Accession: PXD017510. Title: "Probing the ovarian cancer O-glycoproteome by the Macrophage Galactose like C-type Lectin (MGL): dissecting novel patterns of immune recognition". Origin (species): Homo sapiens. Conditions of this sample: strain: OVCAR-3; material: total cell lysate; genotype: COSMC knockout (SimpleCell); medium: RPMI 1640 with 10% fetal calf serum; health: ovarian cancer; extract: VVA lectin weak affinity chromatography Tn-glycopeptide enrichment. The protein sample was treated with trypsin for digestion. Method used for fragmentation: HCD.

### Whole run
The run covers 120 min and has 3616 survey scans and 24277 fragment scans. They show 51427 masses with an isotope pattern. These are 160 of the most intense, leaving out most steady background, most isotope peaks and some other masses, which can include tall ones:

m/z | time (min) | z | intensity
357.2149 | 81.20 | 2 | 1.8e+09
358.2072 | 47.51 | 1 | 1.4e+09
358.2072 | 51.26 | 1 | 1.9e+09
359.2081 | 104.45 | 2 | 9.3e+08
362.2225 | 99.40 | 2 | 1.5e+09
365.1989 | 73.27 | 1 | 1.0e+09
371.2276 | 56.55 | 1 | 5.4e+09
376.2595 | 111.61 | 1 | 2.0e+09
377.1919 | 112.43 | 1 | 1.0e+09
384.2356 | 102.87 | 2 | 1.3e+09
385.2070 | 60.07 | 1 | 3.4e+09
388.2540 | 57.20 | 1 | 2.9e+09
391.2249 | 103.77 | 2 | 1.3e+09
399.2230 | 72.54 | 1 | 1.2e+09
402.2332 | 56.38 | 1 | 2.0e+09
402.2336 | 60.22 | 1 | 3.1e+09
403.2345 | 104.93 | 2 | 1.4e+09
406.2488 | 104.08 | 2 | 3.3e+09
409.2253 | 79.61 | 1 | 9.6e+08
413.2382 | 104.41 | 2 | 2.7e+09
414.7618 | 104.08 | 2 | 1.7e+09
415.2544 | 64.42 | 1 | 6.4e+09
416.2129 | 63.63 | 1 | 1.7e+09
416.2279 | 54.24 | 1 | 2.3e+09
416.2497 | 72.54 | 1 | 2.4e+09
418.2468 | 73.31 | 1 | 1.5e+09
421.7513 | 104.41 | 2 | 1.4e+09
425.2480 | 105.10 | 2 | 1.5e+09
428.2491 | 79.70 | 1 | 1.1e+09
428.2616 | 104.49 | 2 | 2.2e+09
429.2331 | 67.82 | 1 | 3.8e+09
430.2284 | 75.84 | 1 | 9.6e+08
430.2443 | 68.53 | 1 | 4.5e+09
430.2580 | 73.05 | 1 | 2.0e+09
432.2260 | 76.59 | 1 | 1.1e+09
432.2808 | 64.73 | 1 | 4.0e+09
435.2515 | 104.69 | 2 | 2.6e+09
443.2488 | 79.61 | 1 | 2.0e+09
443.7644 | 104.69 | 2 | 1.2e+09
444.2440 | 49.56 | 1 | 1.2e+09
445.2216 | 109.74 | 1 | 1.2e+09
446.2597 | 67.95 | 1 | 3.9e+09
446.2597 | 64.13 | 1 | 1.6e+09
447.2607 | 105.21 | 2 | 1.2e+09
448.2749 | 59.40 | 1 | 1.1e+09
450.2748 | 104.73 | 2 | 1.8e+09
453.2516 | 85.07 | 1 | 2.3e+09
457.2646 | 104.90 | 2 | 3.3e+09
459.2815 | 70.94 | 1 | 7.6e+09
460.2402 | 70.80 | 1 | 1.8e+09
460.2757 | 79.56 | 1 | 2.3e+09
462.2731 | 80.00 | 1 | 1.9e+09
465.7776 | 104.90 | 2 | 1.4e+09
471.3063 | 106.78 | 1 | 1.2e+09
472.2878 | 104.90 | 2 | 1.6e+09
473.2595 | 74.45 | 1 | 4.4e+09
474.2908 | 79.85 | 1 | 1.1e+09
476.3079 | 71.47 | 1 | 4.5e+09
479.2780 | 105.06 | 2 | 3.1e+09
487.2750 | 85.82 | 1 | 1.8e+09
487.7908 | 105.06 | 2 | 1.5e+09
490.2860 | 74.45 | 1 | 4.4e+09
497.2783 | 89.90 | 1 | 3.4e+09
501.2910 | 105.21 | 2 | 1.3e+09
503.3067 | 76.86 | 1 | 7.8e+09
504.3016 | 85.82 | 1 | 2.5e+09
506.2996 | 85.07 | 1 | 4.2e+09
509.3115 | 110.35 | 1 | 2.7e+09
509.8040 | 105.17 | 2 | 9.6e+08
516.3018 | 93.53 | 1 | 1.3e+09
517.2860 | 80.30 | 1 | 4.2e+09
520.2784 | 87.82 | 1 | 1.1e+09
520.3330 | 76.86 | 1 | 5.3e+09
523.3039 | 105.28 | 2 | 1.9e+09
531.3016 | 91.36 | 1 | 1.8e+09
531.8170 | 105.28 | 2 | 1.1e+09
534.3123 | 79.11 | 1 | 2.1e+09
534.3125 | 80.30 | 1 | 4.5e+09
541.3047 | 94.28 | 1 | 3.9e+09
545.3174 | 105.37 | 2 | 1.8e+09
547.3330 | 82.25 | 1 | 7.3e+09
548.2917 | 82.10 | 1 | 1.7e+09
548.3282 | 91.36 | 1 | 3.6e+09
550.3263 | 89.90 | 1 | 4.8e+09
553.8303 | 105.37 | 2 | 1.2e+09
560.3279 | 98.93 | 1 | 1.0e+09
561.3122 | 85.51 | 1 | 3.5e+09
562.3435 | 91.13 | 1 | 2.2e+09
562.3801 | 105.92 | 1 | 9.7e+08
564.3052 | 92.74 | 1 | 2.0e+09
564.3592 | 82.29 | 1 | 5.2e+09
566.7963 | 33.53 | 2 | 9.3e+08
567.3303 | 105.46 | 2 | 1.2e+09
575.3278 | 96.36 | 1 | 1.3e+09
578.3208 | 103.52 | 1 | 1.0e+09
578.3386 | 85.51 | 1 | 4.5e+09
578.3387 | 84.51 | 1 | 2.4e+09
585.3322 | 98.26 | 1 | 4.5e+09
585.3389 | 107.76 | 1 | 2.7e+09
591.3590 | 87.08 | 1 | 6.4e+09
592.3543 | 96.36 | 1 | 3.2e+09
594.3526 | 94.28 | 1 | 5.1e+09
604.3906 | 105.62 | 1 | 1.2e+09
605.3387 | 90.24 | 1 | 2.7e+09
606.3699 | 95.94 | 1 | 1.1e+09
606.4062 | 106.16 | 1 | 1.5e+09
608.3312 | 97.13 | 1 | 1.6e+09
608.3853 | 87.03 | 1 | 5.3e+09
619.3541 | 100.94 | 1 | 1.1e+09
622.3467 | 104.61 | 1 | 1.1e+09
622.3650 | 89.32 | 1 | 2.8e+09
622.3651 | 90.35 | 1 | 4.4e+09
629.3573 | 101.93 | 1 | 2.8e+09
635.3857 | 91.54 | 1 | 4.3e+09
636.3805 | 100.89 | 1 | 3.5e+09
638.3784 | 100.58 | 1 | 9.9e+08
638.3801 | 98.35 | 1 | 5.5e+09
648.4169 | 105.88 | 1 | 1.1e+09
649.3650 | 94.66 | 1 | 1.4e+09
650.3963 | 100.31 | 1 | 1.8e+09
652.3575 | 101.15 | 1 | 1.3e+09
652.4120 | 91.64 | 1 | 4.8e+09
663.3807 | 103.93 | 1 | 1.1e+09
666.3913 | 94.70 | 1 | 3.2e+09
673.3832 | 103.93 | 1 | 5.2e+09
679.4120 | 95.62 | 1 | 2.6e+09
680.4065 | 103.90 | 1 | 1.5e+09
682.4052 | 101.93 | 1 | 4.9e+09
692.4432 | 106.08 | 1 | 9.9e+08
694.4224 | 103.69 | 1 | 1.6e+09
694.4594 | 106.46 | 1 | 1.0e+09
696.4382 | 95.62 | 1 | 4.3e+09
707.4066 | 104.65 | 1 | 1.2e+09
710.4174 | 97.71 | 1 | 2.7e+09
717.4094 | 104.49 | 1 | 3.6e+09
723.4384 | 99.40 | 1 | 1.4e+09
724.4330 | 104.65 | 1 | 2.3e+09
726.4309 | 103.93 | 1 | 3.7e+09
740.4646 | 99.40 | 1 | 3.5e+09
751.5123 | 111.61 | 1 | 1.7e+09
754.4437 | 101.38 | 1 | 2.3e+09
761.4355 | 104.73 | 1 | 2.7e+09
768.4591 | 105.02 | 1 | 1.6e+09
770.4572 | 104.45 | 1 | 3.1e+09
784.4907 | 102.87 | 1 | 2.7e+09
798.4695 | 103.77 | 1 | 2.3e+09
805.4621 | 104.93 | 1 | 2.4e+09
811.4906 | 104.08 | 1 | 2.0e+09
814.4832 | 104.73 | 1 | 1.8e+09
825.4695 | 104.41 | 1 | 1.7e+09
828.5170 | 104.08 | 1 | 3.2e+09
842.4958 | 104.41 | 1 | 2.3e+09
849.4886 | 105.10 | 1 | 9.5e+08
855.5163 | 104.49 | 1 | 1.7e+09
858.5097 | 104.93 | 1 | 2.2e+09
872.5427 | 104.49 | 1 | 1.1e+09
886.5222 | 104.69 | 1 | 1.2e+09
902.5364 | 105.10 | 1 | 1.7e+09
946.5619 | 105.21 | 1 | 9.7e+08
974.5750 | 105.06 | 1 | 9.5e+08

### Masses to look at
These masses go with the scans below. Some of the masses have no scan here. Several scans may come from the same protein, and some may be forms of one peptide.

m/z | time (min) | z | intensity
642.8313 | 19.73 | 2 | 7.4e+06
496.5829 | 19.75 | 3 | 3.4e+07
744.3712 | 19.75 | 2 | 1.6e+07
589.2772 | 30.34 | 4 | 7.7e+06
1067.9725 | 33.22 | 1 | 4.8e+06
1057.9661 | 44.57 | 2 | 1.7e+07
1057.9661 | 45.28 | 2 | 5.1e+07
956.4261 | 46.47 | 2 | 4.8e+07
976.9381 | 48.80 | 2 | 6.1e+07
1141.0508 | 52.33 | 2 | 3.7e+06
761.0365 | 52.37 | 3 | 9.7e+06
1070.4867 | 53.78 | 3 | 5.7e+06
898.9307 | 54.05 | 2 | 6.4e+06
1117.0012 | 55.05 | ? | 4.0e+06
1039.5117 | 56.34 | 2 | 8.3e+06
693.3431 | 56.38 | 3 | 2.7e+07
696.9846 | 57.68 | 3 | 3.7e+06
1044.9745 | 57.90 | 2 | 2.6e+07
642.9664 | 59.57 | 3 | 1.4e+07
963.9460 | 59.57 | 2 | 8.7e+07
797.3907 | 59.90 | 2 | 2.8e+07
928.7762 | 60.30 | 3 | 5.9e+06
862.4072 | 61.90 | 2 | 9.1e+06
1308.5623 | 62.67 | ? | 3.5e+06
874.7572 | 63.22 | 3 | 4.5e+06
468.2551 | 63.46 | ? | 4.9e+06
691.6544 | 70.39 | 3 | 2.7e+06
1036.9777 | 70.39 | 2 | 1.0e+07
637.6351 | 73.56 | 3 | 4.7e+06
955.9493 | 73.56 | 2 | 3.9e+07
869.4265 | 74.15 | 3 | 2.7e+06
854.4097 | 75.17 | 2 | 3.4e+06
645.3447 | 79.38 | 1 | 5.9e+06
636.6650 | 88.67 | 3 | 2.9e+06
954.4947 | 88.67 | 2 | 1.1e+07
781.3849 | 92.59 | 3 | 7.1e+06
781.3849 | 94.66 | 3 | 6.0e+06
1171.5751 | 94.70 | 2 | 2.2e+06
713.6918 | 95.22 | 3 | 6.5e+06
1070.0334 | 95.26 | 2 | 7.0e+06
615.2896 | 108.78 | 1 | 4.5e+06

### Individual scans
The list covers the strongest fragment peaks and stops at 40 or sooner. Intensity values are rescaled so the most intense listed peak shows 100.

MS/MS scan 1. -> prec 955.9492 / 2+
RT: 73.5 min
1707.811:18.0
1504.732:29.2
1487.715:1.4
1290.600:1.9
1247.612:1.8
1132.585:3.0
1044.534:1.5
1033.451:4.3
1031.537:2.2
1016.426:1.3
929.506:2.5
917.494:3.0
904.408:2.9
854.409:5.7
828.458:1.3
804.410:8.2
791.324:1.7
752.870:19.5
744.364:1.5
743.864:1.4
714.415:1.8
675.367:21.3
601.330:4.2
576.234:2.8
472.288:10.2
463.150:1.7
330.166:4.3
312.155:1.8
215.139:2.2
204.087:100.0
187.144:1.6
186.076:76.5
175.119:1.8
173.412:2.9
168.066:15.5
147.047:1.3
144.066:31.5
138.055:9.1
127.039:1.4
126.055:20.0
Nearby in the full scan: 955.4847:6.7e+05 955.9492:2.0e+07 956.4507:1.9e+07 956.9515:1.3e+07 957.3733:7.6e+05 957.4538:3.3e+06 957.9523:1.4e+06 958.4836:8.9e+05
Peaks accounted for:
| m/z | ion |
|---|---|
| 138.055 | oxonium HexNAc fragment |
| 144.066 | oxonium HexNAc fragment |
| 168.066 | oxonium HexNAc-2H2O |
| 175.119 | y1 |
| 186.076 | oxonium HexNAc-H2O |
| 187.144 | a2 |
| 204.087 | oxonium HexNAc |
| 215.139 | b2 |
| 312.155 | b3-H2O |
| 330.166 | b3 |
| 463.150 | int. TDMD |
| 472.288 | y4 |
| 576.234 | b5 |
| 601.330 | y5 |
| 714.415 | y6 |
| 752.870 | Y0(2+) |
| 791.324 | b7 |
| 828.458 | y7 |
| 854.409 | Y1(2+) |
| 904.408 | b8 |
| 929.506 | y8 |
| 1016.426 | b9-NH3 |
| 1033.451 | b9 |
| 1044.534 | y9 |
| 1290.600 | y11 |
| 1504.732 | Y0 |
| 1707.811 | Y1 |
Candidates, best first:
1. ITDMDTNLEPVTR plus O-linked sugar of composition HexNAc2 (+406.159 Da), site not determined: probable

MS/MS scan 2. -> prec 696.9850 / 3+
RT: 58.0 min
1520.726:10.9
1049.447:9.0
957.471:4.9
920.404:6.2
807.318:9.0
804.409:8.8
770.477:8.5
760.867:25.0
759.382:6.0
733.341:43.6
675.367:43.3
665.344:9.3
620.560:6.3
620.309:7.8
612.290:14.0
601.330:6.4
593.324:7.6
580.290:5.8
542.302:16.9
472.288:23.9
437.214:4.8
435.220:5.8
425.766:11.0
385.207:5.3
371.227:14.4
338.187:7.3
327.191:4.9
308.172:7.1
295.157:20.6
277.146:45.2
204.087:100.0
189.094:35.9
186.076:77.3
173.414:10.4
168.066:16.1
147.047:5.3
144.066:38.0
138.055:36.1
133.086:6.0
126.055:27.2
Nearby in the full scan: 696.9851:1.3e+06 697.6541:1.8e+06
Peaks accounted for: no assignments
Candidates, best first: unassigned

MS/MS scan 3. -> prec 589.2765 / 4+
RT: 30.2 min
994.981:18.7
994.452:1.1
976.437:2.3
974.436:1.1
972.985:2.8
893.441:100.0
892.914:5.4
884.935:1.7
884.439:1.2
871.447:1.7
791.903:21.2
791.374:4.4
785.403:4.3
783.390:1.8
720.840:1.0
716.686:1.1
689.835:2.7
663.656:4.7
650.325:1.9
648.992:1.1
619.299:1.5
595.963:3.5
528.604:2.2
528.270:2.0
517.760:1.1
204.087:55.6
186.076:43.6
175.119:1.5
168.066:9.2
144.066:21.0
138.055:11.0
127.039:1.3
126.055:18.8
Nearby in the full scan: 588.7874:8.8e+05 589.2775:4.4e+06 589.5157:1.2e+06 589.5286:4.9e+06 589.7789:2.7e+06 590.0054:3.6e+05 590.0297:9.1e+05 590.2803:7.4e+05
Peaks accounted for: no assignments
Candidates, best first: no reliable match

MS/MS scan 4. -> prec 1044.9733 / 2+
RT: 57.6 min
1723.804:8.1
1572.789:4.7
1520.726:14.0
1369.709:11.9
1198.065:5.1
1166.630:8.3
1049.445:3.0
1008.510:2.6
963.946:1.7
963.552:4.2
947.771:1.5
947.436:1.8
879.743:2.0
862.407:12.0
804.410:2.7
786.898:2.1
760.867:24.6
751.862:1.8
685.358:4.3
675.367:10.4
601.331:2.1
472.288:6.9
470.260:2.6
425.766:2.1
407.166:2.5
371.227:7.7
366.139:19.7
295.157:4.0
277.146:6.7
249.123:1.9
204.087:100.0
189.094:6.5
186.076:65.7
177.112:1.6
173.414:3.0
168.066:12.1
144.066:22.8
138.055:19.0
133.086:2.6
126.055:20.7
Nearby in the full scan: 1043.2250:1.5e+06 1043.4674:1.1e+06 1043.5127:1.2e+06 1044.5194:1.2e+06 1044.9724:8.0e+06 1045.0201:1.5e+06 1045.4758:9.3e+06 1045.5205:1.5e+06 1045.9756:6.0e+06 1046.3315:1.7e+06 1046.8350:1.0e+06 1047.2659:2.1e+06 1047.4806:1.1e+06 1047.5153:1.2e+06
Peaks accounted for: no assignments
Candidates, best first: none found

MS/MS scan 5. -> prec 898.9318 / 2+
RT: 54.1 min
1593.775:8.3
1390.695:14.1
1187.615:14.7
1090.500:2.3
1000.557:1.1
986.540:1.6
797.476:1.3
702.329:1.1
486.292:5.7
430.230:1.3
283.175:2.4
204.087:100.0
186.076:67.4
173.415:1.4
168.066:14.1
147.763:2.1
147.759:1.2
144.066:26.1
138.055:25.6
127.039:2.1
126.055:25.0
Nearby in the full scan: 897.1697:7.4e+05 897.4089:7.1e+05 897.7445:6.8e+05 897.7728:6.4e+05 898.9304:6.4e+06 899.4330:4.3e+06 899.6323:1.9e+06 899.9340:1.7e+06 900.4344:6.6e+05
Peaks accounted for: no assignments
Candidates, best first: no reliable match

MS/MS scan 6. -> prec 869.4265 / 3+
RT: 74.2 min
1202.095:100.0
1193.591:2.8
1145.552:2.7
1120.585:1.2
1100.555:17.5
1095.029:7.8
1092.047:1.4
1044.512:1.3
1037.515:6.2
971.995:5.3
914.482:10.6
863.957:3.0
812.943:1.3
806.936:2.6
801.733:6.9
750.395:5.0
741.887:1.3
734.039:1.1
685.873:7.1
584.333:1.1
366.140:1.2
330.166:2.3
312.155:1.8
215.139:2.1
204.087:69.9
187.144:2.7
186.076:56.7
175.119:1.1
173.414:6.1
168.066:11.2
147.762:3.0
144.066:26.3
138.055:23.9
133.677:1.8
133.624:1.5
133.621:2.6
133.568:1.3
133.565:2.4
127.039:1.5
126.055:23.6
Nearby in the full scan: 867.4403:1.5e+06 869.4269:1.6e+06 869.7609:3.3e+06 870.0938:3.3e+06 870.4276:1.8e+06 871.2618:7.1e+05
Peaks accounted for:
| m/z | ion |
|---|---|
| 175.119 | y1 |
| 685.873 | y10(2+) |
| 741.887 | y11-NH3(2+) |
| 750.395 | y11(2+) |
| 806.936 | y12(2+) |
| 863.957 | y13(2+) |
| 914.482 | y14(2+) |
| 971.995 | y15(2+) |
| 1037.515 | y16(2+) |
| 1095.029 | y17(2+) |
Candidates, best first:
1. IT[HexNAc]DMDTNLEPVT[HexNAc]RSPQNLR: unlikely
2. IT[HexNAc]DMDTNLEPVTRS[HexNAc]PQNLR: unlikely
3. IT[HexNAc]DMDTNLEPVTRSPQN[HexNAc]LR: unlikely
Localization is not certain.

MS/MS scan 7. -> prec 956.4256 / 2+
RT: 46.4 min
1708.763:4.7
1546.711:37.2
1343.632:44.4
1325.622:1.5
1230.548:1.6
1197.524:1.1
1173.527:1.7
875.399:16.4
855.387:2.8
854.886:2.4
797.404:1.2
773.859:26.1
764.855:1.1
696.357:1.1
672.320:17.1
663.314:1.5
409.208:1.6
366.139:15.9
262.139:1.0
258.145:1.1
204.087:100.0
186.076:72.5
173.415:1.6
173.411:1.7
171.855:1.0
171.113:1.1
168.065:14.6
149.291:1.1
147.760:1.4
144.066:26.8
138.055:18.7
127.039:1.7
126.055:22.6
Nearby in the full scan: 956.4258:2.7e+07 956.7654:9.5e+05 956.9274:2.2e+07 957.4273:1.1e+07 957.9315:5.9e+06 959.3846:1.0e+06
Peaks accounted for:
| m/z | ion |
|---|---|
| 138.055 | oxonium HexNAc fragment |
| 144.066 | oxonium HexNAc fragment |
| 168.065 | oxonium HexNAc-2H2O |
| 171.113 | b2 |
| 186.076 | oxonium HexNAc-H2O |
| 204.087 | oxonium HexNAc |
| 258.145 | b3 |
| 262.139 | y2 |
| 366.139 | oxonium HexHexNAc |
| 409.208 | y3 |
| 672.320 | Y0(2+) |
| 696.357 | y6 |
| 773.859 | Y1(2+) |
| 797.404 | y7 |
| 1173.527 | y11 |
| 1197.524 | b12 |
| 1230.548 | y12 |
| 1343.632 | Y0 |
| 1546.711 | Y1 |
Candidates, best first:
1. IGSSSDTSTVFDK, carrying O-linked sugar of composition HexNAc2Hex1 (+568.212 Da) at an undetermined site: probable

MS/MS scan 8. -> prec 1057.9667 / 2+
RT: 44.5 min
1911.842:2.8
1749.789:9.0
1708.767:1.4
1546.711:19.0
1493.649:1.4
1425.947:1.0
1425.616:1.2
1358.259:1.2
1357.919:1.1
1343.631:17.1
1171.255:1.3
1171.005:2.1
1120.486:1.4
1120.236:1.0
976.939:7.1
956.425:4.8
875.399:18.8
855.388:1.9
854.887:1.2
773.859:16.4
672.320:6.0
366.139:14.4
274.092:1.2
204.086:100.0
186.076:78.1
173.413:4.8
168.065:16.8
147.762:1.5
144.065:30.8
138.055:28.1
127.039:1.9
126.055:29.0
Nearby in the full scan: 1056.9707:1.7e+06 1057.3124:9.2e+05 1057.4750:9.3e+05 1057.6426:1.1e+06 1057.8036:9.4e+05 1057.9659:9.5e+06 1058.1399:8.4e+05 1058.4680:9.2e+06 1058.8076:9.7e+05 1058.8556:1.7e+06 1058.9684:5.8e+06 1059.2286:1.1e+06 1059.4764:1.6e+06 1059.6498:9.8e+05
Peaks accounted for: no assignments
Candidates, best first: no reliable match

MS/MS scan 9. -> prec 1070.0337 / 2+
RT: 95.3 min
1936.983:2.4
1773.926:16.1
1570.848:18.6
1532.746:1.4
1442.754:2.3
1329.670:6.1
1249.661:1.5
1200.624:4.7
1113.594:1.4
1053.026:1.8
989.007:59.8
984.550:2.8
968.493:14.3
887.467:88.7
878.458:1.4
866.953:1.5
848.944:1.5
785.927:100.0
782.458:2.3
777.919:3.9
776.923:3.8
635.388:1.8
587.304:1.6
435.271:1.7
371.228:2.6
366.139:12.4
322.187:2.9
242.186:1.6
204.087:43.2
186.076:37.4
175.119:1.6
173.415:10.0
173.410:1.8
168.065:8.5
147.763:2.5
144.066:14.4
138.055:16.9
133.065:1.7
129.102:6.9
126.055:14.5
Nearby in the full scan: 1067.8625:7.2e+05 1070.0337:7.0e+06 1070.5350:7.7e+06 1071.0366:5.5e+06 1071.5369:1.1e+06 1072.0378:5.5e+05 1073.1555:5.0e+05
Peaks accounted for:
| m/z | ion |
|---|---|
| 138.055 | oxonium HexNAc fragment |
| 144.066 | oxonium HexNAc fragment |
| 168.065 | oxonium HexNAc-2H2O |
| 175.119 | y1 |
| 186.076 | oxonium HexNAc-H2O |
| 204.087 | oxonium HexNAc |
| 242.186 | b2 |
| 322.187 | y2 |
| 366.139 | oxonium HexHexNAc |
| 371.228 | b3 |
| 435.271 | y3 |
| 587.304 | b5 |
| 635.388 | y5 |
| 782.458 | y6 |
| 785.927 | Y0(2+) |
| 887.467 | Y1(2+) |
| 984.550 | y8 |
| 1113.594 | y9 |
| 1200.624 | y10 |
| 1249.661 | b11 |
| 1329.670 | y11 |
| 1442.754 | y12 |
| 1570.848 | Y0 |
| 1773.926 | Y1 |
Candidates, best first:
1. KIESETTFSLIFR with O-linked sugar of composition HexNAc2Hex1 (+568.212 Da) (unlocalised): probable

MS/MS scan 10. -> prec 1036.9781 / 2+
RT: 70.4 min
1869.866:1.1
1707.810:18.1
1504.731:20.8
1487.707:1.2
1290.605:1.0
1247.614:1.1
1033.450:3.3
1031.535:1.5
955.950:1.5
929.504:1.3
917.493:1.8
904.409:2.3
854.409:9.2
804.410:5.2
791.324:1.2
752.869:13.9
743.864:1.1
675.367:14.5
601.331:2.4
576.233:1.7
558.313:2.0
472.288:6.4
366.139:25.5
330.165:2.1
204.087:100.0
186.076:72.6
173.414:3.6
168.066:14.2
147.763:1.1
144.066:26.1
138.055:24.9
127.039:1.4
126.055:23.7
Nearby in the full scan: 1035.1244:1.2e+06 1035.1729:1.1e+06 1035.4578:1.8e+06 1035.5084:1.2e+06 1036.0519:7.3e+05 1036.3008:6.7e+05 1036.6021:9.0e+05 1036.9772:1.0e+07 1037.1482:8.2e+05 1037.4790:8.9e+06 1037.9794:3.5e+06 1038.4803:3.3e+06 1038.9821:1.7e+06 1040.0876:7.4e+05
Peaks accounted for:
| m/z | ion |
|---|---|
| 138.055 | oxonium HexNAc fragment |
| 144.066 | oxonium HexNAc fragment |
| 168.066 | oxonium HexNAc-2H2O |
| 186.076 | oxonium HexNAc-H2O |
| 204.087 | oxonium HexNAc |
| 330.165 | b3 |
| 366.139 | oxonium HexHexNAc |
| 472.288 | y4 |
| 576.233 | b5 |
| 601.331 | y5 |
| 752.869 | Y0(2+) |
| 791.324 | b7 |
| 854.409 | Y1(2+) |
| 904.409 | b8 |
| 929.504 | y8 |
| 1033.450 | b9 |
| 1290.605 | y11 |
| 1504.731 | Y0 |
| 1707.810 | Y1 |
Candidates, best first:
1. ITDMDTNLEPVTR and O-linked sugar of composition HexNAc2Hex1 (+568.212 Da), position not fixed by the fragments: probable

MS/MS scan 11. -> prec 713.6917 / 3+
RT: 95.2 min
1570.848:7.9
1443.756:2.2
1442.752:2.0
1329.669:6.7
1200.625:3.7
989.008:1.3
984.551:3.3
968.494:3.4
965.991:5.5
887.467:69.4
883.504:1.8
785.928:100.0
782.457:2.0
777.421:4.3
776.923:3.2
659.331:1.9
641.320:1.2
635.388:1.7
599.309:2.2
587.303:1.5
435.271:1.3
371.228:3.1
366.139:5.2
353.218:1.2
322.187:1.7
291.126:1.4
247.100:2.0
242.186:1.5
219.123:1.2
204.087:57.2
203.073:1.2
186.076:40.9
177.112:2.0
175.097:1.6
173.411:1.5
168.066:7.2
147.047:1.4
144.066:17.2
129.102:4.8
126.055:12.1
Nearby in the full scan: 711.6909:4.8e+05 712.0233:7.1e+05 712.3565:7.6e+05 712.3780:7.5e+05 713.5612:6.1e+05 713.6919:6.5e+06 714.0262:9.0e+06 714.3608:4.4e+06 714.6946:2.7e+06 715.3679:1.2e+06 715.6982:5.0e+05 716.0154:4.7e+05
Peaks accounted for:
| m/z | ion |
|---|---|
| 144.066 | oxonium HexNAc fragment |
| 168.066 | oxonium HexNAc-2H2O |
| 177.112 | b3-H2O(2+) |
| 186.076 | oxonium HexNAc-H2O |
| 204.087 | oxonium HexNAc |
| 242.186 | b2 |
| 322.187 | y2 |
| 353.218 | b3-H2O |
| 366.139 | oxonium HexHexNAc |
| 371.228 | b3 |
| 435.271 | y3 |
| 587.303 | b5 |
| 635.388 | y5 |
| 782.457 | y6 |
| 785.928 | Y0(2+) |
| 883.504 | y7 |
| 887.467 | Y1(2+) |
| 984.551 | y8 |
| 1200.625 | y10 |
| 1329.669 | y11 |
| 1442.752 | y12 |
| 1443.756 | y12+i |
| 1570.848 | Y0 |
Candidates, best first:
1. KIESETTFSLIFR with O-linked sugar of composition HexNAc2Hex1 (+568.212 Da); the site is not settled: probable

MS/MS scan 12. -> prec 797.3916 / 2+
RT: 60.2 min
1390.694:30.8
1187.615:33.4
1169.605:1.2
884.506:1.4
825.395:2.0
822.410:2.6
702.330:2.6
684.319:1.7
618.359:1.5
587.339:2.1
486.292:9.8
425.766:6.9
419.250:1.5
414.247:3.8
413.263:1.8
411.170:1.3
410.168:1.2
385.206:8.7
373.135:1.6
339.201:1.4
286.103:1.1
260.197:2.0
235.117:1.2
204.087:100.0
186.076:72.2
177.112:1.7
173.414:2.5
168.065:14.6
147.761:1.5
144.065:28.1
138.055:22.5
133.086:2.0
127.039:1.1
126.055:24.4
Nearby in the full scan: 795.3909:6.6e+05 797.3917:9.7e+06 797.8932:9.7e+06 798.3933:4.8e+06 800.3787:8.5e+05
Peaks accounted for:
| m/z | ion |
|---|---|
| 138.055 | oxonium HexNAc fragment |
| 144.065 | oxonium HexNAc fragment |
| 168.065 | oxonium HexNAc-2H2O |
| 186.076 | oxonium HexNAc-H2O |
| 204.087 | oxonium HexNAc |
| 260.197 | y2 |
| 286.103 | b3-H2O |
| 373.135 | b4-H2O |
| 486.292 | y4 |
| 587.339 | y5 |
| 684.319 | b7-H2O |
| 702.330 | b7 |
| 884.506 | y8 |
| 1187.615 | Y0 |
| 1390.694 | Y1 |
Candidates, best first:
1. DSTSPLTPELK and O-linked sugar of composition HexNAc2 (+406.159 Da), position not fixed by the fragments: probable

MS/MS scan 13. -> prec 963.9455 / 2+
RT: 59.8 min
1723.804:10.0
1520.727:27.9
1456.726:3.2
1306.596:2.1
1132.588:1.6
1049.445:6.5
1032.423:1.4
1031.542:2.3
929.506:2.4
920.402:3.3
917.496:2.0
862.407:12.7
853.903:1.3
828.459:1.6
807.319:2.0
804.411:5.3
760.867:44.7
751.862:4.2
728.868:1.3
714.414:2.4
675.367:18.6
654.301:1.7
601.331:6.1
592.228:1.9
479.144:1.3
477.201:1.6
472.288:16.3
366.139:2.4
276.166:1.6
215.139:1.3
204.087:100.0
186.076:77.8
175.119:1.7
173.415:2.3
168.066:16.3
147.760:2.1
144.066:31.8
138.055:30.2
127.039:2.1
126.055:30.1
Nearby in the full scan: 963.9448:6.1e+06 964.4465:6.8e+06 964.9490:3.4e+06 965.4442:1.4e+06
Peaks accounted for:
| m/z | ion |
|---|---|
| 175.119 | y1 |
| 215.139 | b2 |
| 276.166 | y2 |
| 472.288 | y4 |
| 477.201 | b4 |
| 592.228 | b5 |
| 601.331 | y5 |
| 714.414 | y6 |
| 1031.542 | y7 |
Candidates, best first:
1. ITDM[Oxidation]DT[HexNAc]N[HexNAc]LEPVTR: unlikely

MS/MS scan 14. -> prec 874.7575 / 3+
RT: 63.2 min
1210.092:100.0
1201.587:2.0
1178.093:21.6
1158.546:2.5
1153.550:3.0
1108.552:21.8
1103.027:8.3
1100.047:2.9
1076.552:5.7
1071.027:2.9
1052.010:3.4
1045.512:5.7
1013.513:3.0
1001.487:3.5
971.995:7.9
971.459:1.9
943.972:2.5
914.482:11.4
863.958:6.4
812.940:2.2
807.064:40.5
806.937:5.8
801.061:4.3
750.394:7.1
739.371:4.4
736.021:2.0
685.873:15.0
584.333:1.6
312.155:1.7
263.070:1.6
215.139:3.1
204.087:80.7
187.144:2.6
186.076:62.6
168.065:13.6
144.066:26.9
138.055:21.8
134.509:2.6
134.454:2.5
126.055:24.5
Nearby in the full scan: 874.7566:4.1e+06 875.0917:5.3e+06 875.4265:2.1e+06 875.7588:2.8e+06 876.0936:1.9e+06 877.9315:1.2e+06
Peaks accounted for:
| m/z | ion |
|---|---|
| 685.873 | y10(2+) |
| 750.394 | y11(2+) |
| 806.937 | y12(2+) |
| 863.958 | y13(2+) |
| 914.482 | y14(2+) |
| 971.995 | y15(2+) |
| 1013.513 | y16-CH4SO(2+) |
| 1045.512 | y16(2+) |
| 1071.027 | y17-CH4SO(2+) |
| 1103.027 | y17(2+) |
Candidates, best first:
1. IT[HexNAc]DM[Oxidation]DTNLEPVT[HexNAc]RSPQNLR: unlikely
2. IT[HexNAc]DM[Oxidation]DTNLEPVTRS[HexNAc]PQNLR: unlikely
3. IT[HexNAc]DM[Oxidation]DTNLEPVTRSPQN[HexNAc]LR: unlikely
Localization is not certain.

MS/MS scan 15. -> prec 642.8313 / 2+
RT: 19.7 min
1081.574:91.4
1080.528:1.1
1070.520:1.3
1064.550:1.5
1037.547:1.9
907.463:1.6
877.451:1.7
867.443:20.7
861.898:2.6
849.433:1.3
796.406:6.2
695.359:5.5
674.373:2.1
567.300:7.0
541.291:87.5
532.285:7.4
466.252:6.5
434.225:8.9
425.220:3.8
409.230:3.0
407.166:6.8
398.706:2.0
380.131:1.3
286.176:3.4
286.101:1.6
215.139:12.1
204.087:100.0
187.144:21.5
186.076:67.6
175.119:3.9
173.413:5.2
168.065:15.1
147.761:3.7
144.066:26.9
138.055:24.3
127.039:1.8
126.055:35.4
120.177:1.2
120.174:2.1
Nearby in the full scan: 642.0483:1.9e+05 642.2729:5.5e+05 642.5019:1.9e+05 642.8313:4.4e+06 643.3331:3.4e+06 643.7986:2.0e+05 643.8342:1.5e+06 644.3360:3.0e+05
Peaks accounted for:
| m/z | ion |
|---|---|
| 138.055 | oxonium HexNAc fragment |
| 144.066 | oxonium HexNAc fragment |
| 168.065 | oxonium HexNAc-2H2O |
| 175.119 | y1 |
| 186.076 | oxonium HexNAc-H2O |
| 187.144 | a2 |
| 204.087 | oxonium HexNAc |
| 215.139 | b2 |
| 286.176 | b3 |
| 398.706 | y7(2+) |
| 409.230 | y3 |
| 425.220 | y8-H2O(2+) |
| 434.225 | y8(2+) |
| 466.252 | y4 |
| 541.291 | Y0(2+) |
| 567.300 | y5 |
| 695.359 | y6 |
| 796.406 | y7 |
| 849.433 | y8-H2O |
| 867.443 | y8 |
| 907.463 | b9 |
| 1081.574 | Y0 |
Candidates, best first:
1. TIATQTGPHR + O-linked sugar of composition HexNAc1 (+203.079 Da) (site open): probable

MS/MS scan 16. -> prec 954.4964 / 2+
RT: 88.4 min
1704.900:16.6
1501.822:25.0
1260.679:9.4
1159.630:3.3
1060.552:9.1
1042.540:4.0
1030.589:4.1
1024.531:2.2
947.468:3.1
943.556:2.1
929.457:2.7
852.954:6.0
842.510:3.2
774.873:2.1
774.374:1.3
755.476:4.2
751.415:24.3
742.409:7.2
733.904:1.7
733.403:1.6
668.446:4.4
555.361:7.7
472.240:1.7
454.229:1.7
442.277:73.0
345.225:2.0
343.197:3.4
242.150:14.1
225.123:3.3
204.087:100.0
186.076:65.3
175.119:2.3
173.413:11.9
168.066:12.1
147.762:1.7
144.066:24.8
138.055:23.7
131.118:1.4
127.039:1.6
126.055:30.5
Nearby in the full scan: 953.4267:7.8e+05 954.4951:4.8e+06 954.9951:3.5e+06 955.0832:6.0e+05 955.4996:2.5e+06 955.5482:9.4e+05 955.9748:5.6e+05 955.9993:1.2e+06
Peaks accounted for:
| m/z | ion |
|---|---|
| 138.055 | oxonium HexNAc fragment |
| 144.066 | oxonium HexNAc fragment |
| 168.066 | oxonium HexNAc-2H2O |
| 175.119 | y1 |
| 186.076 | oxonium HexNAc-H2O |
| 204.087 | oxonium HexNAc |
| 225.123 | b2-NH3 |
| 242.150 | b2 |
| 343.197 | b3 |
| 345.225 | y3 |
| 442.277 | y4 |
| 454.229 | b4-H2O |
| 472.240 | b4 |
| 555.361 | y5 |
| 668.446 | y6 |
| 751.415 | Y0(2+) |
| 755.476 | y7 |
| 842.510 | y8 |
| 852.954 | Y1(2+) |
| 929.457 | b9-H2O |
| 943.556 | y9 |
| 947.468 | b9 |
| 1030.589 | y10 |
| 1042.540 | b10-H2O |
| 1060.552 | b10 |
| 1159.630 | y11 |
| 1260.679 | y12 |
| 1501.822 | Y0 |
| 1704.900 | Y1 |
Candidates, best first:
1. IQTESTSSLIPGLR and O-linked sugar of composition HexNAc2 (+406.159 Da), position not fixed by the fragments: probable

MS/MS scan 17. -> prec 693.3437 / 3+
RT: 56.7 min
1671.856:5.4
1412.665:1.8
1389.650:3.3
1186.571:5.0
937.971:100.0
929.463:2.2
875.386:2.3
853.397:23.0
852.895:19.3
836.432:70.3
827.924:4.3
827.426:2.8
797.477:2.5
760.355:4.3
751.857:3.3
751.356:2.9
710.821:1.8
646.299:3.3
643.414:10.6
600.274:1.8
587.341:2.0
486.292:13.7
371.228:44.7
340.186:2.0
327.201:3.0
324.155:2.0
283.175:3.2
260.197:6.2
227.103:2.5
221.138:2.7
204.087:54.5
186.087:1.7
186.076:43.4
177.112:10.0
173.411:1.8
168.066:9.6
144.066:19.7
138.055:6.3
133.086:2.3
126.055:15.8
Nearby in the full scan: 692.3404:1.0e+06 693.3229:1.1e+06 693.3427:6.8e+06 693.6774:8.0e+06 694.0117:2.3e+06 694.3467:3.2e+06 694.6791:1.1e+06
Peaks accounted for: no assignments
Candidates, best first: not identified

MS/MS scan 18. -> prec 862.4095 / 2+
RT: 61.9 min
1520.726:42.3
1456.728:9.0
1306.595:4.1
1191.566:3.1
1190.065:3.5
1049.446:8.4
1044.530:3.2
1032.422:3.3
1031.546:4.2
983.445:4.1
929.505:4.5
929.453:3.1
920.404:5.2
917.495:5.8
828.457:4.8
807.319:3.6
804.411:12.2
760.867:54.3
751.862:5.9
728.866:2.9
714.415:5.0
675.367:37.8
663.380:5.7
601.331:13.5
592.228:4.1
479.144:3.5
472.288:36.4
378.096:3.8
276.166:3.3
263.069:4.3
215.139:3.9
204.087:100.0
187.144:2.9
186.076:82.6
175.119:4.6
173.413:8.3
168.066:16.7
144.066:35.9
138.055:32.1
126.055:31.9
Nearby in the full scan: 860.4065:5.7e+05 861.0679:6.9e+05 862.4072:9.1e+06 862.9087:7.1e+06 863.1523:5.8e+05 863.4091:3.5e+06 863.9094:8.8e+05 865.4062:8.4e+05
Peaks accounted for:
| m/z | ion |
|---|---|
| 175.119 | y1 |
| 276.166 | y2 |
| 472.288 | y4 |
| 601.331 | y5 |
| 714.415 | y6 |
| 828.457 | y7 |
| 929.505 | y8 |
| 1044.530 | y9 |
| 1191.566 | y10 |
| 1306.595 | y11 |
Candidates, best first:
1. IT[HexNAc]DM[Oxidation]DTNLEPVTR: probable

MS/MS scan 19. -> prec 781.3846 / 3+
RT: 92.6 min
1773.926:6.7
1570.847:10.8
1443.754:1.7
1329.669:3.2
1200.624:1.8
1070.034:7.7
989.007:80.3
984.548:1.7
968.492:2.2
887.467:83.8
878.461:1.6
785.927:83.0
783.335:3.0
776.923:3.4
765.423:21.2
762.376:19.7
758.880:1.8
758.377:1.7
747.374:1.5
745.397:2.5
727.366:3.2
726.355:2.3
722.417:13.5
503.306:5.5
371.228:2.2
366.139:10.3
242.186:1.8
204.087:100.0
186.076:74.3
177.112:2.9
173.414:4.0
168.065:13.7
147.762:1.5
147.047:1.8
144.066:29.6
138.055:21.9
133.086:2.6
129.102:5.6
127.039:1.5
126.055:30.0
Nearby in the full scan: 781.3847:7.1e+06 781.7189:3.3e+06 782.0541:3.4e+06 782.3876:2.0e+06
Peaks accounted for: no assignments
Candidates, best first: no peptide assigned

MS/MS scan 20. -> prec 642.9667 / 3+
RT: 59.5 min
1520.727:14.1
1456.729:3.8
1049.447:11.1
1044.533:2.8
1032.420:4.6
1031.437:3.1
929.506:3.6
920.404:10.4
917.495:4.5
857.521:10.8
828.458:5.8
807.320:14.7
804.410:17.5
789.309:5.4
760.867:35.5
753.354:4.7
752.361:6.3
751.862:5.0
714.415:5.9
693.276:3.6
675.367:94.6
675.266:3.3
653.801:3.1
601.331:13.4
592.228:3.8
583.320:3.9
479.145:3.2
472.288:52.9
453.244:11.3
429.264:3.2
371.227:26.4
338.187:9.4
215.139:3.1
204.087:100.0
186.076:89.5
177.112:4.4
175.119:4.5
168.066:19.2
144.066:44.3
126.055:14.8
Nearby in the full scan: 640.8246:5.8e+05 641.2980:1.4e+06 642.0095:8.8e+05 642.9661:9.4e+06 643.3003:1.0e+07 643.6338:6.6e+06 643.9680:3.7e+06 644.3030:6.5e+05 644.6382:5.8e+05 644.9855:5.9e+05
Relative to scan 18, the neutral mass is about 203.07 Da heavier. The peaks in common include scan 18's y1. Moved by the same mass: scan 18's y4 to 675.367, y5 to 804.410, y6 to 917.495.
Peaks accounted for:
| m/z | ion |
|---|---|
| 175.119 | y1 |
| 215.139 | b2 |
| 338.187 | y4(2+) |
| 479.145 | int. TDM[Oxidation]D |
| 592.228 | b5 |
| 675.266 | b6-H2O |
| 675.367 | y4 |
| 693.276 | b6 |
| 804.410 | y5 |
| 917.495 | y6 |
Candidates, best first:
1. ITDM[Oxidation]DTN[HexNAc]LEPVT[HexNAc]R: likely

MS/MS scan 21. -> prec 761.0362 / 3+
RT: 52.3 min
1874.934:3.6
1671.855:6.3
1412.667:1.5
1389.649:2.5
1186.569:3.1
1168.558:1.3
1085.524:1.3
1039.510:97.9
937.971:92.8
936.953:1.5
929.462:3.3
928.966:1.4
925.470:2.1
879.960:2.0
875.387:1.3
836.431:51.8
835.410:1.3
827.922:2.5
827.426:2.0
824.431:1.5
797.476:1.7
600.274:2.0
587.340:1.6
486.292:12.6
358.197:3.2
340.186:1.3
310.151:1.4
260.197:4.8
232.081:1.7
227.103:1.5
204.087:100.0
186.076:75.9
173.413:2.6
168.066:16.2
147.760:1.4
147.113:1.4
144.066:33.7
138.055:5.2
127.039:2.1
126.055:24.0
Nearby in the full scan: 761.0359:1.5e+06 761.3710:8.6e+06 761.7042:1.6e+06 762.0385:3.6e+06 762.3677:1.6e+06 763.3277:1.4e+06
Peaks accounted for:
| m/z | ion |
|---|---|
| 138.055 | oxonium HexNAc fragment |
| 144.066 | oxonium HexNAc fragment |
| 147.113 | y1 |
| 168.066 | oxonium HexNAc-2H2O |
| 186.076 | oxonium HexNAc-H2O |
| 204.087 | oxonium HexNAc |
| 227.103 | int. PE |
| 260.197 | y2 |
| 340.186 | int. PEL |
| 486.292 | y4 |
| 587.340 | y5 |
| 600.274 | b5 |
| 797.476 | y7 |
| 836.431 | Y0(2+) |
| 875.387 | b8 |
| 937.971 | Y1(2+) |
| 1085.524 | b10 |
| 1168.558 | b11-H2O |
| 1186.569 | b11 |
| 1412.667 | b13 |
| 1671.855 | Y0 |
| 1874.934 | Y1 |
Candidates, best first:
1. NVDRDSTSPLTPELK, carrying O-linked sugar of composition HexNAc3 (+609.238 Da) at an undetermined site: probable

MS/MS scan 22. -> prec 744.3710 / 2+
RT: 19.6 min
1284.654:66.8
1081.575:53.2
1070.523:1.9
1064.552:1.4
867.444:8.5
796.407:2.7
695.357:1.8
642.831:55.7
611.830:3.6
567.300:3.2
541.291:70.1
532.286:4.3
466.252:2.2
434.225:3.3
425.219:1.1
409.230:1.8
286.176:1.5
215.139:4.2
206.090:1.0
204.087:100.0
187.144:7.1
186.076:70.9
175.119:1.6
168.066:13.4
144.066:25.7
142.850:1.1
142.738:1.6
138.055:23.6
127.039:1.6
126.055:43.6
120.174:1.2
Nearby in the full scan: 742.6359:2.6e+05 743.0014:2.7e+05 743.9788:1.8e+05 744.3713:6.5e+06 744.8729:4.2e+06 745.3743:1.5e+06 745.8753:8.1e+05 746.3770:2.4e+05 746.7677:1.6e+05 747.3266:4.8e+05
Peaks accounted for:
| m/z | ion |
|---|---|
| 138.055 | oxonium HexNAc fragment |
| 144.066 | oxonium HexNAc fragment |
| 168.066 | oxonium HexNAc-2H2O |
| 175.119 | y1 |
| 186.076 | oxonium HexNAc-H2O |
| 187.144 | a2 |
| 204.087 | oxonium HexNAc |
| 215.139 | b2 |
| 286.176 | b3 |
| 409.230 | y3 |
| 425.219 | y8-H2O(2+) |
| 434.225 | y8(2+) |
| 466.252 | y4 |
| 541.291 | Y0(2+) |
| 567.300 | y5 |
| 642.831 | Y1(2+) |
| 695.357 | y6 |
| 796.407 | y7 |
| 867.444 | y8 |
| 1081.575 | Y0 |
| 1284.654 | Y1 |
Candidates, best first:
1. TIATQTGPHR + O-linked sugar of composition HexNAc2 (+406.159 Da) (site open): probable

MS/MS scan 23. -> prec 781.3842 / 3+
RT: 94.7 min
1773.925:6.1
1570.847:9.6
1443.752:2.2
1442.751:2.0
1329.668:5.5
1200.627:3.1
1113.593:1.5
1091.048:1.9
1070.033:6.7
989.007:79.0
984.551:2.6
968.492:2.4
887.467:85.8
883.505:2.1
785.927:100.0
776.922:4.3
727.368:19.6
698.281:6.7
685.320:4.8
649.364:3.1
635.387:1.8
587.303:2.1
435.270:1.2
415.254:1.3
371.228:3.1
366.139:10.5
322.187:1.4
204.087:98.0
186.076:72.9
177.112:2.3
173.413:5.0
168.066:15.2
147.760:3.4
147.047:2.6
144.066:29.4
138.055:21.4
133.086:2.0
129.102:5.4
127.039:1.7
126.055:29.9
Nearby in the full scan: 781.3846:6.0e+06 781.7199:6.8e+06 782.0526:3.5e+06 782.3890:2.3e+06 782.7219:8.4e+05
Peaks accounted for:
| m/z | ion |
|---|---|
| 138.055 | oxonium HexNAc fragment |
| 144.066 | oxonium HexNAc fragment |
| 168.066 | oxonium HexNAc-2H2O |
| 177.112 | b3-H2O(2+) |
| 186.076 | oxonium HexNAc-H2O |
| 204.087 | oxonium HexNAc |
| 322.187 | y2 |
| 366.139 | oxonium HexHexNAc |
| 371.228 | b3 |
| 435.270 | y3 |
| 587.303 | b5 |
| 635.387 | y5 |
| 785.927 | Y0(2+) |
| 883.505 | y7 |
| 887.467 | Y1(2+) |
| 984.551 | y8 |
| 1113.593 | y9 |
| 1200.627 | y10 |
| 1329.668 | y11 |
| 1442.751 | y12 |
| 1443.752 | y12+i |
| 1570.847 | Y0 |
| 1773.925 | Y1 |
Candidates, best first:
1. KIESETTFSLIFR + O-linked sugar of composition HexNAc3Hex1 (+771.291 Da) (site open): probable

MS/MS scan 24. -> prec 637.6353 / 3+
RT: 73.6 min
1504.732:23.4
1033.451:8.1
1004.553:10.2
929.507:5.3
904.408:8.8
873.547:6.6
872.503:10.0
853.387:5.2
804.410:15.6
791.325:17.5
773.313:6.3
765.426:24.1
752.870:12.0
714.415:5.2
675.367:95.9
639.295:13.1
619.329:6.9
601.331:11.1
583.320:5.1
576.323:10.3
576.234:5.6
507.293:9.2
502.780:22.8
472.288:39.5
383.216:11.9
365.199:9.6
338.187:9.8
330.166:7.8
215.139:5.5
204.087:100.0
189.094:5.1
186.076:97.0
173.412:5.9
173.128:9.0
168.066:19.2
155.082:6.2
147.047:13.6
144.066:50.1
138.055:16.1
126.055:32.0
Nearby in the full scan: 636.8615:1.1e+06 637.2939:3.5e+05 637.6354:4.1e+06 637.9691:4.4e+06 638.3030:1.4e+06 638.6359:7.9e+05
Peaks accounted for:
| m/z | ion |
|---|---|
| 138.055 | oxonium HexNAc fragment |
| 144.066 | oxonium HexNAc fragment |
| 168.066 | oxonium HexNAc-2H2O |
| 186.076 | oxonium HexNAc-H2O |
| 204.087 | oxonium HexNAc |
| 215.139 | b2 |
| 330.166 | b3 |
| 472.288 | y4 |
| 576.234 | b5 |
| 583.320 | y5-H2O |
| 601.331 | y5 |
| 714.415 | y6 |
| 752.870 | Y0(2+) |
| 773.313 | b7-H2O |
| 791.325 | b7 |
| 904.408 | b8 |
| 929.507 | y8 |
| 1033.451 | b9 |
| 1504.732 | Y0 |
Candidates, best first:
1. ITDMDTNLEPVTR with O-linked sugar of composition HexNAc2 (+406.159 Da) (unlocalised): probable

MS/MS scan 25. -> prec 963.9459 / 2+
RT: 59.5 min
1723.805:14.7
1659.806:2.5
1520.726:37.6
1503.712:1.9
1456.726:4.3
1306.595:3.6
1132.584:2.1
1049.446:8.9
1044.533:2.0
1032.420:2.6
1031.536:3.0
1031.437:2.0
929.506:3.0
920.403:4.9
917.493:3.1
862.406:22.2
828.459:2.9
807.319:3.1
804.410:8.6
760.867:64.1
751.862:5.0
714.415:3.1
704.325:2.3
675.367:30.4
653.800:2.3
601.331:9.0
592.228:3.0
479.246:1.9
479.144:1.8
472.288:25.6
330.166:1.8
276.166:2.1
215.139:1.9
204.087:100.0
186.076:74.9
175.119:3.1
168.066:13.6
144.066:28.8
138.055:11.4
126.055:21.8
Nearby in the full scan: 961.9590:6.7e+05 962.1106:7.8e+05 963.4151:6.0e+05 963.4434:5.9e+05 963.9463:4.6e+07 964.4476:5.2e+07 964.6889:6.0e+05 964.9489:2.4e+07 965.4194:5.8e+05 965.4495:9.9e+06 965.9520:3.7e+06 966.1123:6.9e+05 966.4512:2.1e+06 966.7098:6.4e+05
Peaks accounted for:
| m/z | ion |
|---|---|
| 138.055 | oxonium HexNAc fragment |
| 144.066 | oxonium HexNAc fragment |
| 168.066 | oxonium HexNAc-2H2O |
| 175.119 | y1 |
| 186.076 | oxonium HexNAc-H2O |
| 204.087 | oxonium HexNAc |
| 215.139 | b2 |
| 276.166 | y2 |
| 330.166 | b3 |
| 472.288 | y4 |
| 479.144 | int. TDM[Oxidation]D |
| 592.228 | b5 |
| 601.331 | y5 |
| 653.800 | y11(2+) |
| 704.325 | y12(2+) |
| 714.415 | y6 |
| 760.867 | Y0(2+) |
| 807.319 | b7 |
| 828.459 | y7 |
| 862.406 | Y1(2+) |
| 920.403 | b8 |
| 929.506 | y8 |
| 1031.437 | b9-H2O |
| 1032.420 | b9-NH3 |
| 1044.533 | y9 |
| 1049.446 | b9 |
| 1306.595 | y11 |
| 1520.726 | Y0 |
| 1723.805 | Y1 |
Candidates, best first:
1. ITDM[Oxidation]DTNLEPVTR and O-linked sugar of composition HexNAc2 (+406.159 Da), position not fixed by the fragments: probable

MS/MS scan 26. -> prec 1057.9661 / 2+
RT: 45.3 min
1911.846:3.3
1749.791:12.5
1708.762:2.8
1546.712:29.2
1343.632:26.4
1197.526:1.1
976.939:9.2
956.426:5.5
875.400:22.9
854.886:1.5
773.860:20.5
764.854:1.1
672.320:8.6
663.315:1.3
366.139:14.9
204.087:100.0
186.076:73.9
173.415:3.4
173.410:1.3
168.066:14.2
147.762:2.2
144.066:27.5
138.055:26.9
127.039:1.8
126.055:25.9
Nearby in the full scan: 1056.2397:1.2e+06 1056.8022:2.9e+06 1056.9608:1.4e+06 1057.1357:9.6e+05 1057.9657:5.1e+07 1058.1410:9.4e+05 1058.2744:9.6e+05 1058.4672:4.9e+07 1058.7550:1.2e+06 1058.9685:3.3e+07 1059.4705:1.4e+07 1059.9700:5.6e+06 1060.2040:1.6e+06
Peaks accounted for: no assignments
Candidates, best first: unassigned

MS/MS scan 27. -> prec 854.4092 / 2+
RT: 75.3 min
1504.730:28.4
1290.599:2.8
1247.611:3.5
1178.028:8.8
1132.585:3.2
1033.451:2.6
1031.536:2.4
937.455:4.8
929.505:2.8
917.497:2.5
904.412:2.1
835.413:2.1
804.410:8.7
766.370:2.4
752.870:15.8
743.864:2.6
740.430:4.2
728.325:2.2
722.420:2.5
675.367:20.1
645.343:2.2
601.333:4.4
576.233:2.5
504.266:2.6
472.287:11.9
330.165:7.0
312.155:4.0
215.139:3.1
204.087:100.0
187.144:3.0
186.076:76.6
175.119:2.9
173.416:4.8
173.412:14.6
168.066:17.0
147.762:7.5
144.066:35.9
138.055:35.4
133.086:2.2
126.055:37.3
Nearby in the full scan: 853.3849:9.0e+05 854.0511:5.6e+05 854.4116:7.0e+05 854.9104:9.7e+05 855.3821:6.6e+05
Peaks accounted for:
| m/z | ion |
|---|---|
| 175.119 | y1 |
| 187.144 | a2 |
| 215.139 | b2 |
| 312.155 | b3-H2O |
| 330.165 | b3 |
| 576.233 | b5 |
| 675.367 | y4 |
| 804.410 | y5 |
| 904.412 | b8 |
| 917.497 | y6 |
| 1031.536 | y7 |
| 1033.451 | b9 |
| 1132.585 | y8 |
| 1247.611 | y9 |
Candidates, best first:
1. ITDMDTNLEPVT[HexNAc]R: possible

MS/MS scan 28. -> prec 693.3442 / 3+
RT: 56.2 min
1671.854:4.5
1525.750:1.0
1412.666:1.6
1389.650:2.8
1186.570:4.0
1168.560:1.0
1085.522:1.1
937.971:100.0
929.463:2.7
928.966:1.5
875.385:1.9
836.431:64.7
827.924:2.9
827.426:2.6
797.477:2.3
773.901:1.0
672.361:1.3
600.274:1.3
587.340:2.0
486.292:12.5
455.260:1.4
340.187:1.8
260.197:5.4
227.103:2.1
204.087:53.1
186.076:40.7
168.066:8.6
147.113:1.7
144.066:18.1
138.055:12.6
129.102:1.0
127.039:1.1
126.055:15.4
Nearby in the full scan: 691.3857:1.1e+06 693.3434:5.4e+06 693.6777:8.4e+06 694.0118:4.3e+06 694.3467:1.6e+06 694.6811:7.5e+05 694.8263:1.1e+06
Peaks accounted for:
| m/z | ion |
|---|---|
| 129.102 | y1-H2O |
| 138.055 | oxonium HexNAc fragment |
| 144.066 | oxonium HexNAc fragment |
| 147.113 | y1 |
| 168.066 | oxonium HexNAc-2H2O |
| 186.076 | oxonium HexNAc-H2O |
| 204.087 | oxonium HexNAc |
| 227.103 | int. PE |
| 260.197 | y2 |
| 340.187 | int. PEL |
| 486.292 | y4 |
| 587.340 | y5 |
| 600.274 | b5 |
| 672.361 | y12(2+) |
| 797.477 | y7 |
| 836.431 | Y0(2+) |
| 875.385 | b8 |
| 937.971 | Y1(2+) |
| 1085.522 | b10 |
| 1168.560 | b11-H2O |
| 1186.570 | b11 |
| 1412.666 | b13 |
| 1525.750 | b14 |
| 1671.854 | Y0 |
Candidates, best first:
1. NVDRDSTSPLTPELK with O-linked sugar of composition HexNAc2 (+406.159 Da) (unlocalised): probable

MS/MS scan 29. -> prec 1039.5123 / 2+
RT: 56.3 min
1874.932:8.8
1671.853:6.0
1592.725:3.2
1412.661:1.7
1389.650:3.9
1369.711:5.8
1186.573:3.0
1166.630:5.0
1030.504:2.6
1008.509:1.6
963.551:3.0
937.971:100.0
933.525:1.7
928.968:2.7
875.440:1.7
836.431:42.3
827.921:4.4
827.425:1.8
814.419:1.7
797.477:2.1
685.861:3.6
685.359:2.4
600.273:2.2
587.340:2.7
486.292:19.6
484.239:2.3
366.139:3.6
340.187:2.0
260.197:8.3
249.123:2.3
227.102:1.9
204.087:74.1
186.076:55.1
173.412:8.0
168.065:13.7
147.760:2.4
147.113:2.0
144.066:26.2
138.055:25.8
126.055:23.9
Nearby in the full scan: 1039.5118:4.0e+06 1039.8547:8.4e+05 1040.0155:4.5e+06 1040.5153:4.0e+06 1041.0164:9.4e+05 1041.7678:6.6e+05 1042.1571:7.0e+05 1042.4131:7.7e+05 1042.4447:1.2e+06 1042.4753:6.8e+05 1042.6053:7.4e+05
Peaks accounted for:
| m/z | ion |
|---|---|
| 147.113 | y1 |
| 260.197 | y2 |
| 486.292 | y4 |
| 587.340 | y5 |
| 600.273 | b5 |
| 797.477 | y7 |
| 875.440 | y12(2+) |
| 1030.504 | parent-H2O(2+) |
| 1592.725 | b11 |
Candidates, best first:
1. NVDRDST[HexNAc]S[HexNAc]PLTPELK: unlikely
2. NVDRDS[HexNAc]T[HexNAc]SPLTPELK: unlikely
3. NVDRDS[HexNAc]TS[HexNAc]PLTPELK: unlikely
Localization is not certain.

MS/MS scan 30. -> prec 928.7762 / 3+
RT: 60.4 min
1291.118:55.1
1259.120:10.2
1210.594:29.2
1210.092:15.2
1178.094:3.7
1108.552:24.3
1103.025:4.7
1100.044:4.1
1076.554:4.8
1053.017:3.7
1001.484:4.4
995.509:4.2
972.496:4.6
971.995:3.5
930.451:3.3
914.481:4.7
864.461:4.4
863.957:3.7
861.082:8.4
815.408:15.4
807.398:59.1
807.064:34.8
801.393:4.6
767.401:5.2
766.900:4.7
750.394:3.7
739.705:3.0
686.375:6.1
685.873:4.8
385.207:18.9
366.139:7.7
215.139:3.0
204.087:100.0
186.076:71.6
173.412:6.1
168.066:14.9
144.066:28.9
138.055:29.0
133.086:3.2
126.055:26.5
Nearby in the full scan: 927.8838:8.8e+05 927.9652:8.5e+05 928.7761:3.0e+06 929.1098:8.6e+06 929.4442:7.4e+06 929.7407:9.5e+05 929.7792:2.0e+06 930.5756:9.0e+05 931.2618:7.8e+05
Peaks accounted for: no assignments
Candidates, best first: unknown

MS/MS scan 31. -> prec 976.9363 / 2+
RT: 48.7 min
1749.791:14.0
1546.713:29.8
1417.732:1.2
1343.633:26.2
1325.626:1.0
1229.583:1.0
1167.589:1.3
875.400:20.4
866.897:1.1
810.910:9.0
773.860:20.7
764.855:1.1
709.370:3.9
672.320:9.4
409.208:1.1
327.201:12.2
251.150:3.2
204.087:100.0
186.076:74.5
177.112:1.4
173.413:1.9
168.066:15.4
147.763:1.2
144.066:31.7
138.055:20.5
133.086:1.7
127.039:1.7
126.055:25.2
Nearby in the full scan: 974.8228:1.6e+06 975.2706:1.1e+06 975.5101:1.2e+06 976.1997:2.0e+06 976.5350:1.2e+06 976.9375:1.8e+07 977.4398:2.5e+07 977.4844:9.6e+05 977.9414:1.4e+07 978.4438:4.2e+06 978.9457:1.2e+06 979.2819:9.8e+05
Peaks accounted for: no assignments
Candidates, best first: unidentified

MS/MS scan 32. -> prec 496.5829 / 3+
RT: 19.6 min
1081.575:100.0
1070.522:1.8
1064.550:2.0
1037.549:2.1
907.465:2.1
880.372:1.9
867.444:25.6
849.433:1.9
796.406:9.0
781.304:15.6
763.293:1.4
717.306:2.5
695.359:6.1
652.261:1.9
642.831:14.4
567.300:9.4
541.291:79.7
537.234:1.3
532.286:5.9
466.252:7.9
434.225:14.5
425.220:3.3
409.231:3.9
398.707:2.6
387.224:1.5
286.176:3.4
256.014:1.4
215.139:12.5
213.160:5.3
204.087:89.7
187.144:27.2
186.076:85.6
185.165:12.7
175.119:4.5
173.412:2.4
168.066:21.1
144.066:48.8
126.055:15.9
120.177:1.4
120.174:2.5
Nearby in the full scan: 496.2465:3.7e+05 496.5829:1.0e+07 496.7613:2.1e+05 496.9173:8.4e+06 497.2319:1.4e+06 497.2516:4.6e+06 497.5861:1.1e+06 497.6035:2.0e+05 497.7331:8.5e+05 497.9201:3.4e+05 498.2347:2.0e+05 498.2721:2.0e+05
Peaks accounted for: no assignments
Candidates, best first: no reliable match

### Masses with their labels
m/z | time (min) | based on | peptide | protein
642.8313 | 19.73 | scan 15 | TIATQTGPHR plus O-linked sugar of composition HexNAc1 (+203.079 Da), site not determined | MUC16
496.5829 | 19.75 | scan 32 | unassigned | -
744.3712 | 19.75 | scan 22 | TIATQTGPHR with O-linked sugar of composition HexNAc2 (+406.159 Da) (unlocalised) | MUC16
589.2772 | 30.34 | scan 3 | unassigned | -
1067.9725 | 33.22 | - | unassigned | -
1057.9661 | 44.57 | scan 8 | unassigned | -
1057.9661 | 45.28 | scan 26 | unassigned | -
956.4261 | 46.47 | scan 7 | IGSSSDTSTVFDK with O-linked sugar of composition HexNAc2Hex1 (+568.212 Da); the site is not settled | MUC16
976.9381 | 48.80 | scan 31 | unassigned | -
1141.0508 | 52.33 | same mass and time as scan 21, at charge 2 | NVDRDSTSPLTPELK with O-linked sugar of composition HexNAc3 (+609.238 Da); the site is not settled | MUC16
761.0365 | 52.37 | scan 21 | NVDRDSTSPLTPELK with O-linked sugar of composition HexNAc3 (+609.238 Da) (unlocalised) | MUC16
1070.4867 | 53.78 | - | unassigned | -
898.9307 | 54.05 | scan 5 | unassigned | -
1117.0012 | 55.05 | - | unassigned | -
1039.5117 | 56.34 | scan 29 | NVDRDST[HexNAc]S[HexNAc]PLTPELK (only a guess) | MUC16, if the peptide is right
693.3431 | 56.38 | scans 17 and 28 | NVDRDSTSPLTPELK with O-linked sugar of composition HexNAc2 (+406.159 Da) (unlocalised) | MUC16
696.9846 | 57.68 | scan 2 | unassigned | -
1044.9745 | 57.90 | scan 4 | unassigned | -
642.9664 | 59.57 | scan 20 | ITDM[Oxidation]DTN[HexNAc]LEPVT[HexNAc]R (uncertain) | MUC16, if the peptide is right
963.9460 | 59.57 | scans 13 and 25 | ITDM[Oxidation]DTNLEPVTR plus O-linked sugar of composition HexNAc2 (+406.159 Da), site not determined | MUC16
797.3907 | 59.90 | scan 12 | DSTSPLTPELK, carrying O-linked sugar of composition HexNAc2 (+406.159 Da) at an undetermined site | MUC16
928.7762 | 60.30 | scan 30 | unassigned | -
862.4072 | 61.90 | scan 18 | IT[HexNAc]DM[Oxidation]DTNLEPVTR | MUC16
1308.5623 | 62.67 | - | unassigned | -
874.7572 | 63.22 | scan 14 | IT[HexNAc]DM[Oxidation]DTNLEPVT[HexNAc]RSPQNLR (only a guess) | MUC16, if the peptide is right
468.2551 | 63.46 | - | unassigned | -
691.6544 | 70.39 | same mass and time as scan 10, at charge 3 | ITDMDTNLEPVTR plus O-linked sugar of composition HexNAc2Hex1 (+568.212 Da), site not determined | MUC16
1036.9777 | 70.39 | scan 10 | ITDMDTNLEPVTR plus O-linked sugar of composition HexNAc2Hex1 (+568.212 Da), site not determined | MUC16
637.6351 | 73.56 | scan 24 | ITDMDTNLEPVTR and O-linked sugar of composition HexNAc2 (+406.159 Da), position not fixed by the fragments | MUC16
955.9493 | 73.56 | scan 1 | ITDMDTNLEPVTR, carrying O-linked sugar of composition HexNAc2 (+406.159 Da) at an undetermined site | MUC16
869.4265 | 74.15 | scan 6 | IT[HexNAc]DMDTNLEPVT[HexNAc]RSPQNLR (only a guess) | MUC16, if the peptide is right
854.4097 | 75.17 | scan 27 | ITDMDTNLEPVT[HexNAc]R (only a guess) | MUC16, if the peptide is right
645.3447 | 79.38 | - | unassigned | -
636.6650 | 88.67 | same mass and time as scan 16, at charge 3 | IQTESTSSLIPGLR, carrying O-linked sugar of composition HexNAc2 (+406.159 Da) at an undetermined site | MUC16
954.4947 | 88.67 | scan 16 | IQTESTSSLIPGLR + O-linked sugar of composition HexNAc2 (+406.159 Da) (site open) | MUC16
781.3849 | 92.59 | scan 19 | unassigned | -
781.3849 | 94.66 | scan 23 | KIESETTFSLIFR and O-linked sugar of composition HexNAc3Hex1 (+771.291 Da), position not fixed by the fragments | MUC16
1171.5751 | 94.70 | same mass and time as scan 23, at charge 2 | KIESETTFSLIFR plus O-linked sugar of composition HexNAc3Hex1 (+771.291 Da), site not determined | MUC16
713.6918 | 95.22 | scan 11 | KIESETTFSLIFR with O-linked sugar of composition HexNAc2Hex1 (+568.212 Da) (unlocalised) | MUC16
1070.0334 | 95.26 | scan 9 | KIESETTFSLIFR with O-linked sugar of composition HexNAc2Hex1 (+568.212 Da) (unlocalised) | MUC16
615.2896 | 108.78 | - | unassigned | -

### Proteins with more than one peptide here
- Scans 1, 7, 9, 10, 11, 12, 15, 16, 18, 21, 22, 23, 24, 25 and 28: 7 peptides of Mucin-16 (MUC16, Q8WXI7). These scans cover residues 5772-5785, 6065-6079, 6262-6274, 6355-6367, 6377-6389 and 6444-6453 of its 14507 residues. Scans 6, 13, 14, 20, 27 and 29 may belong here too.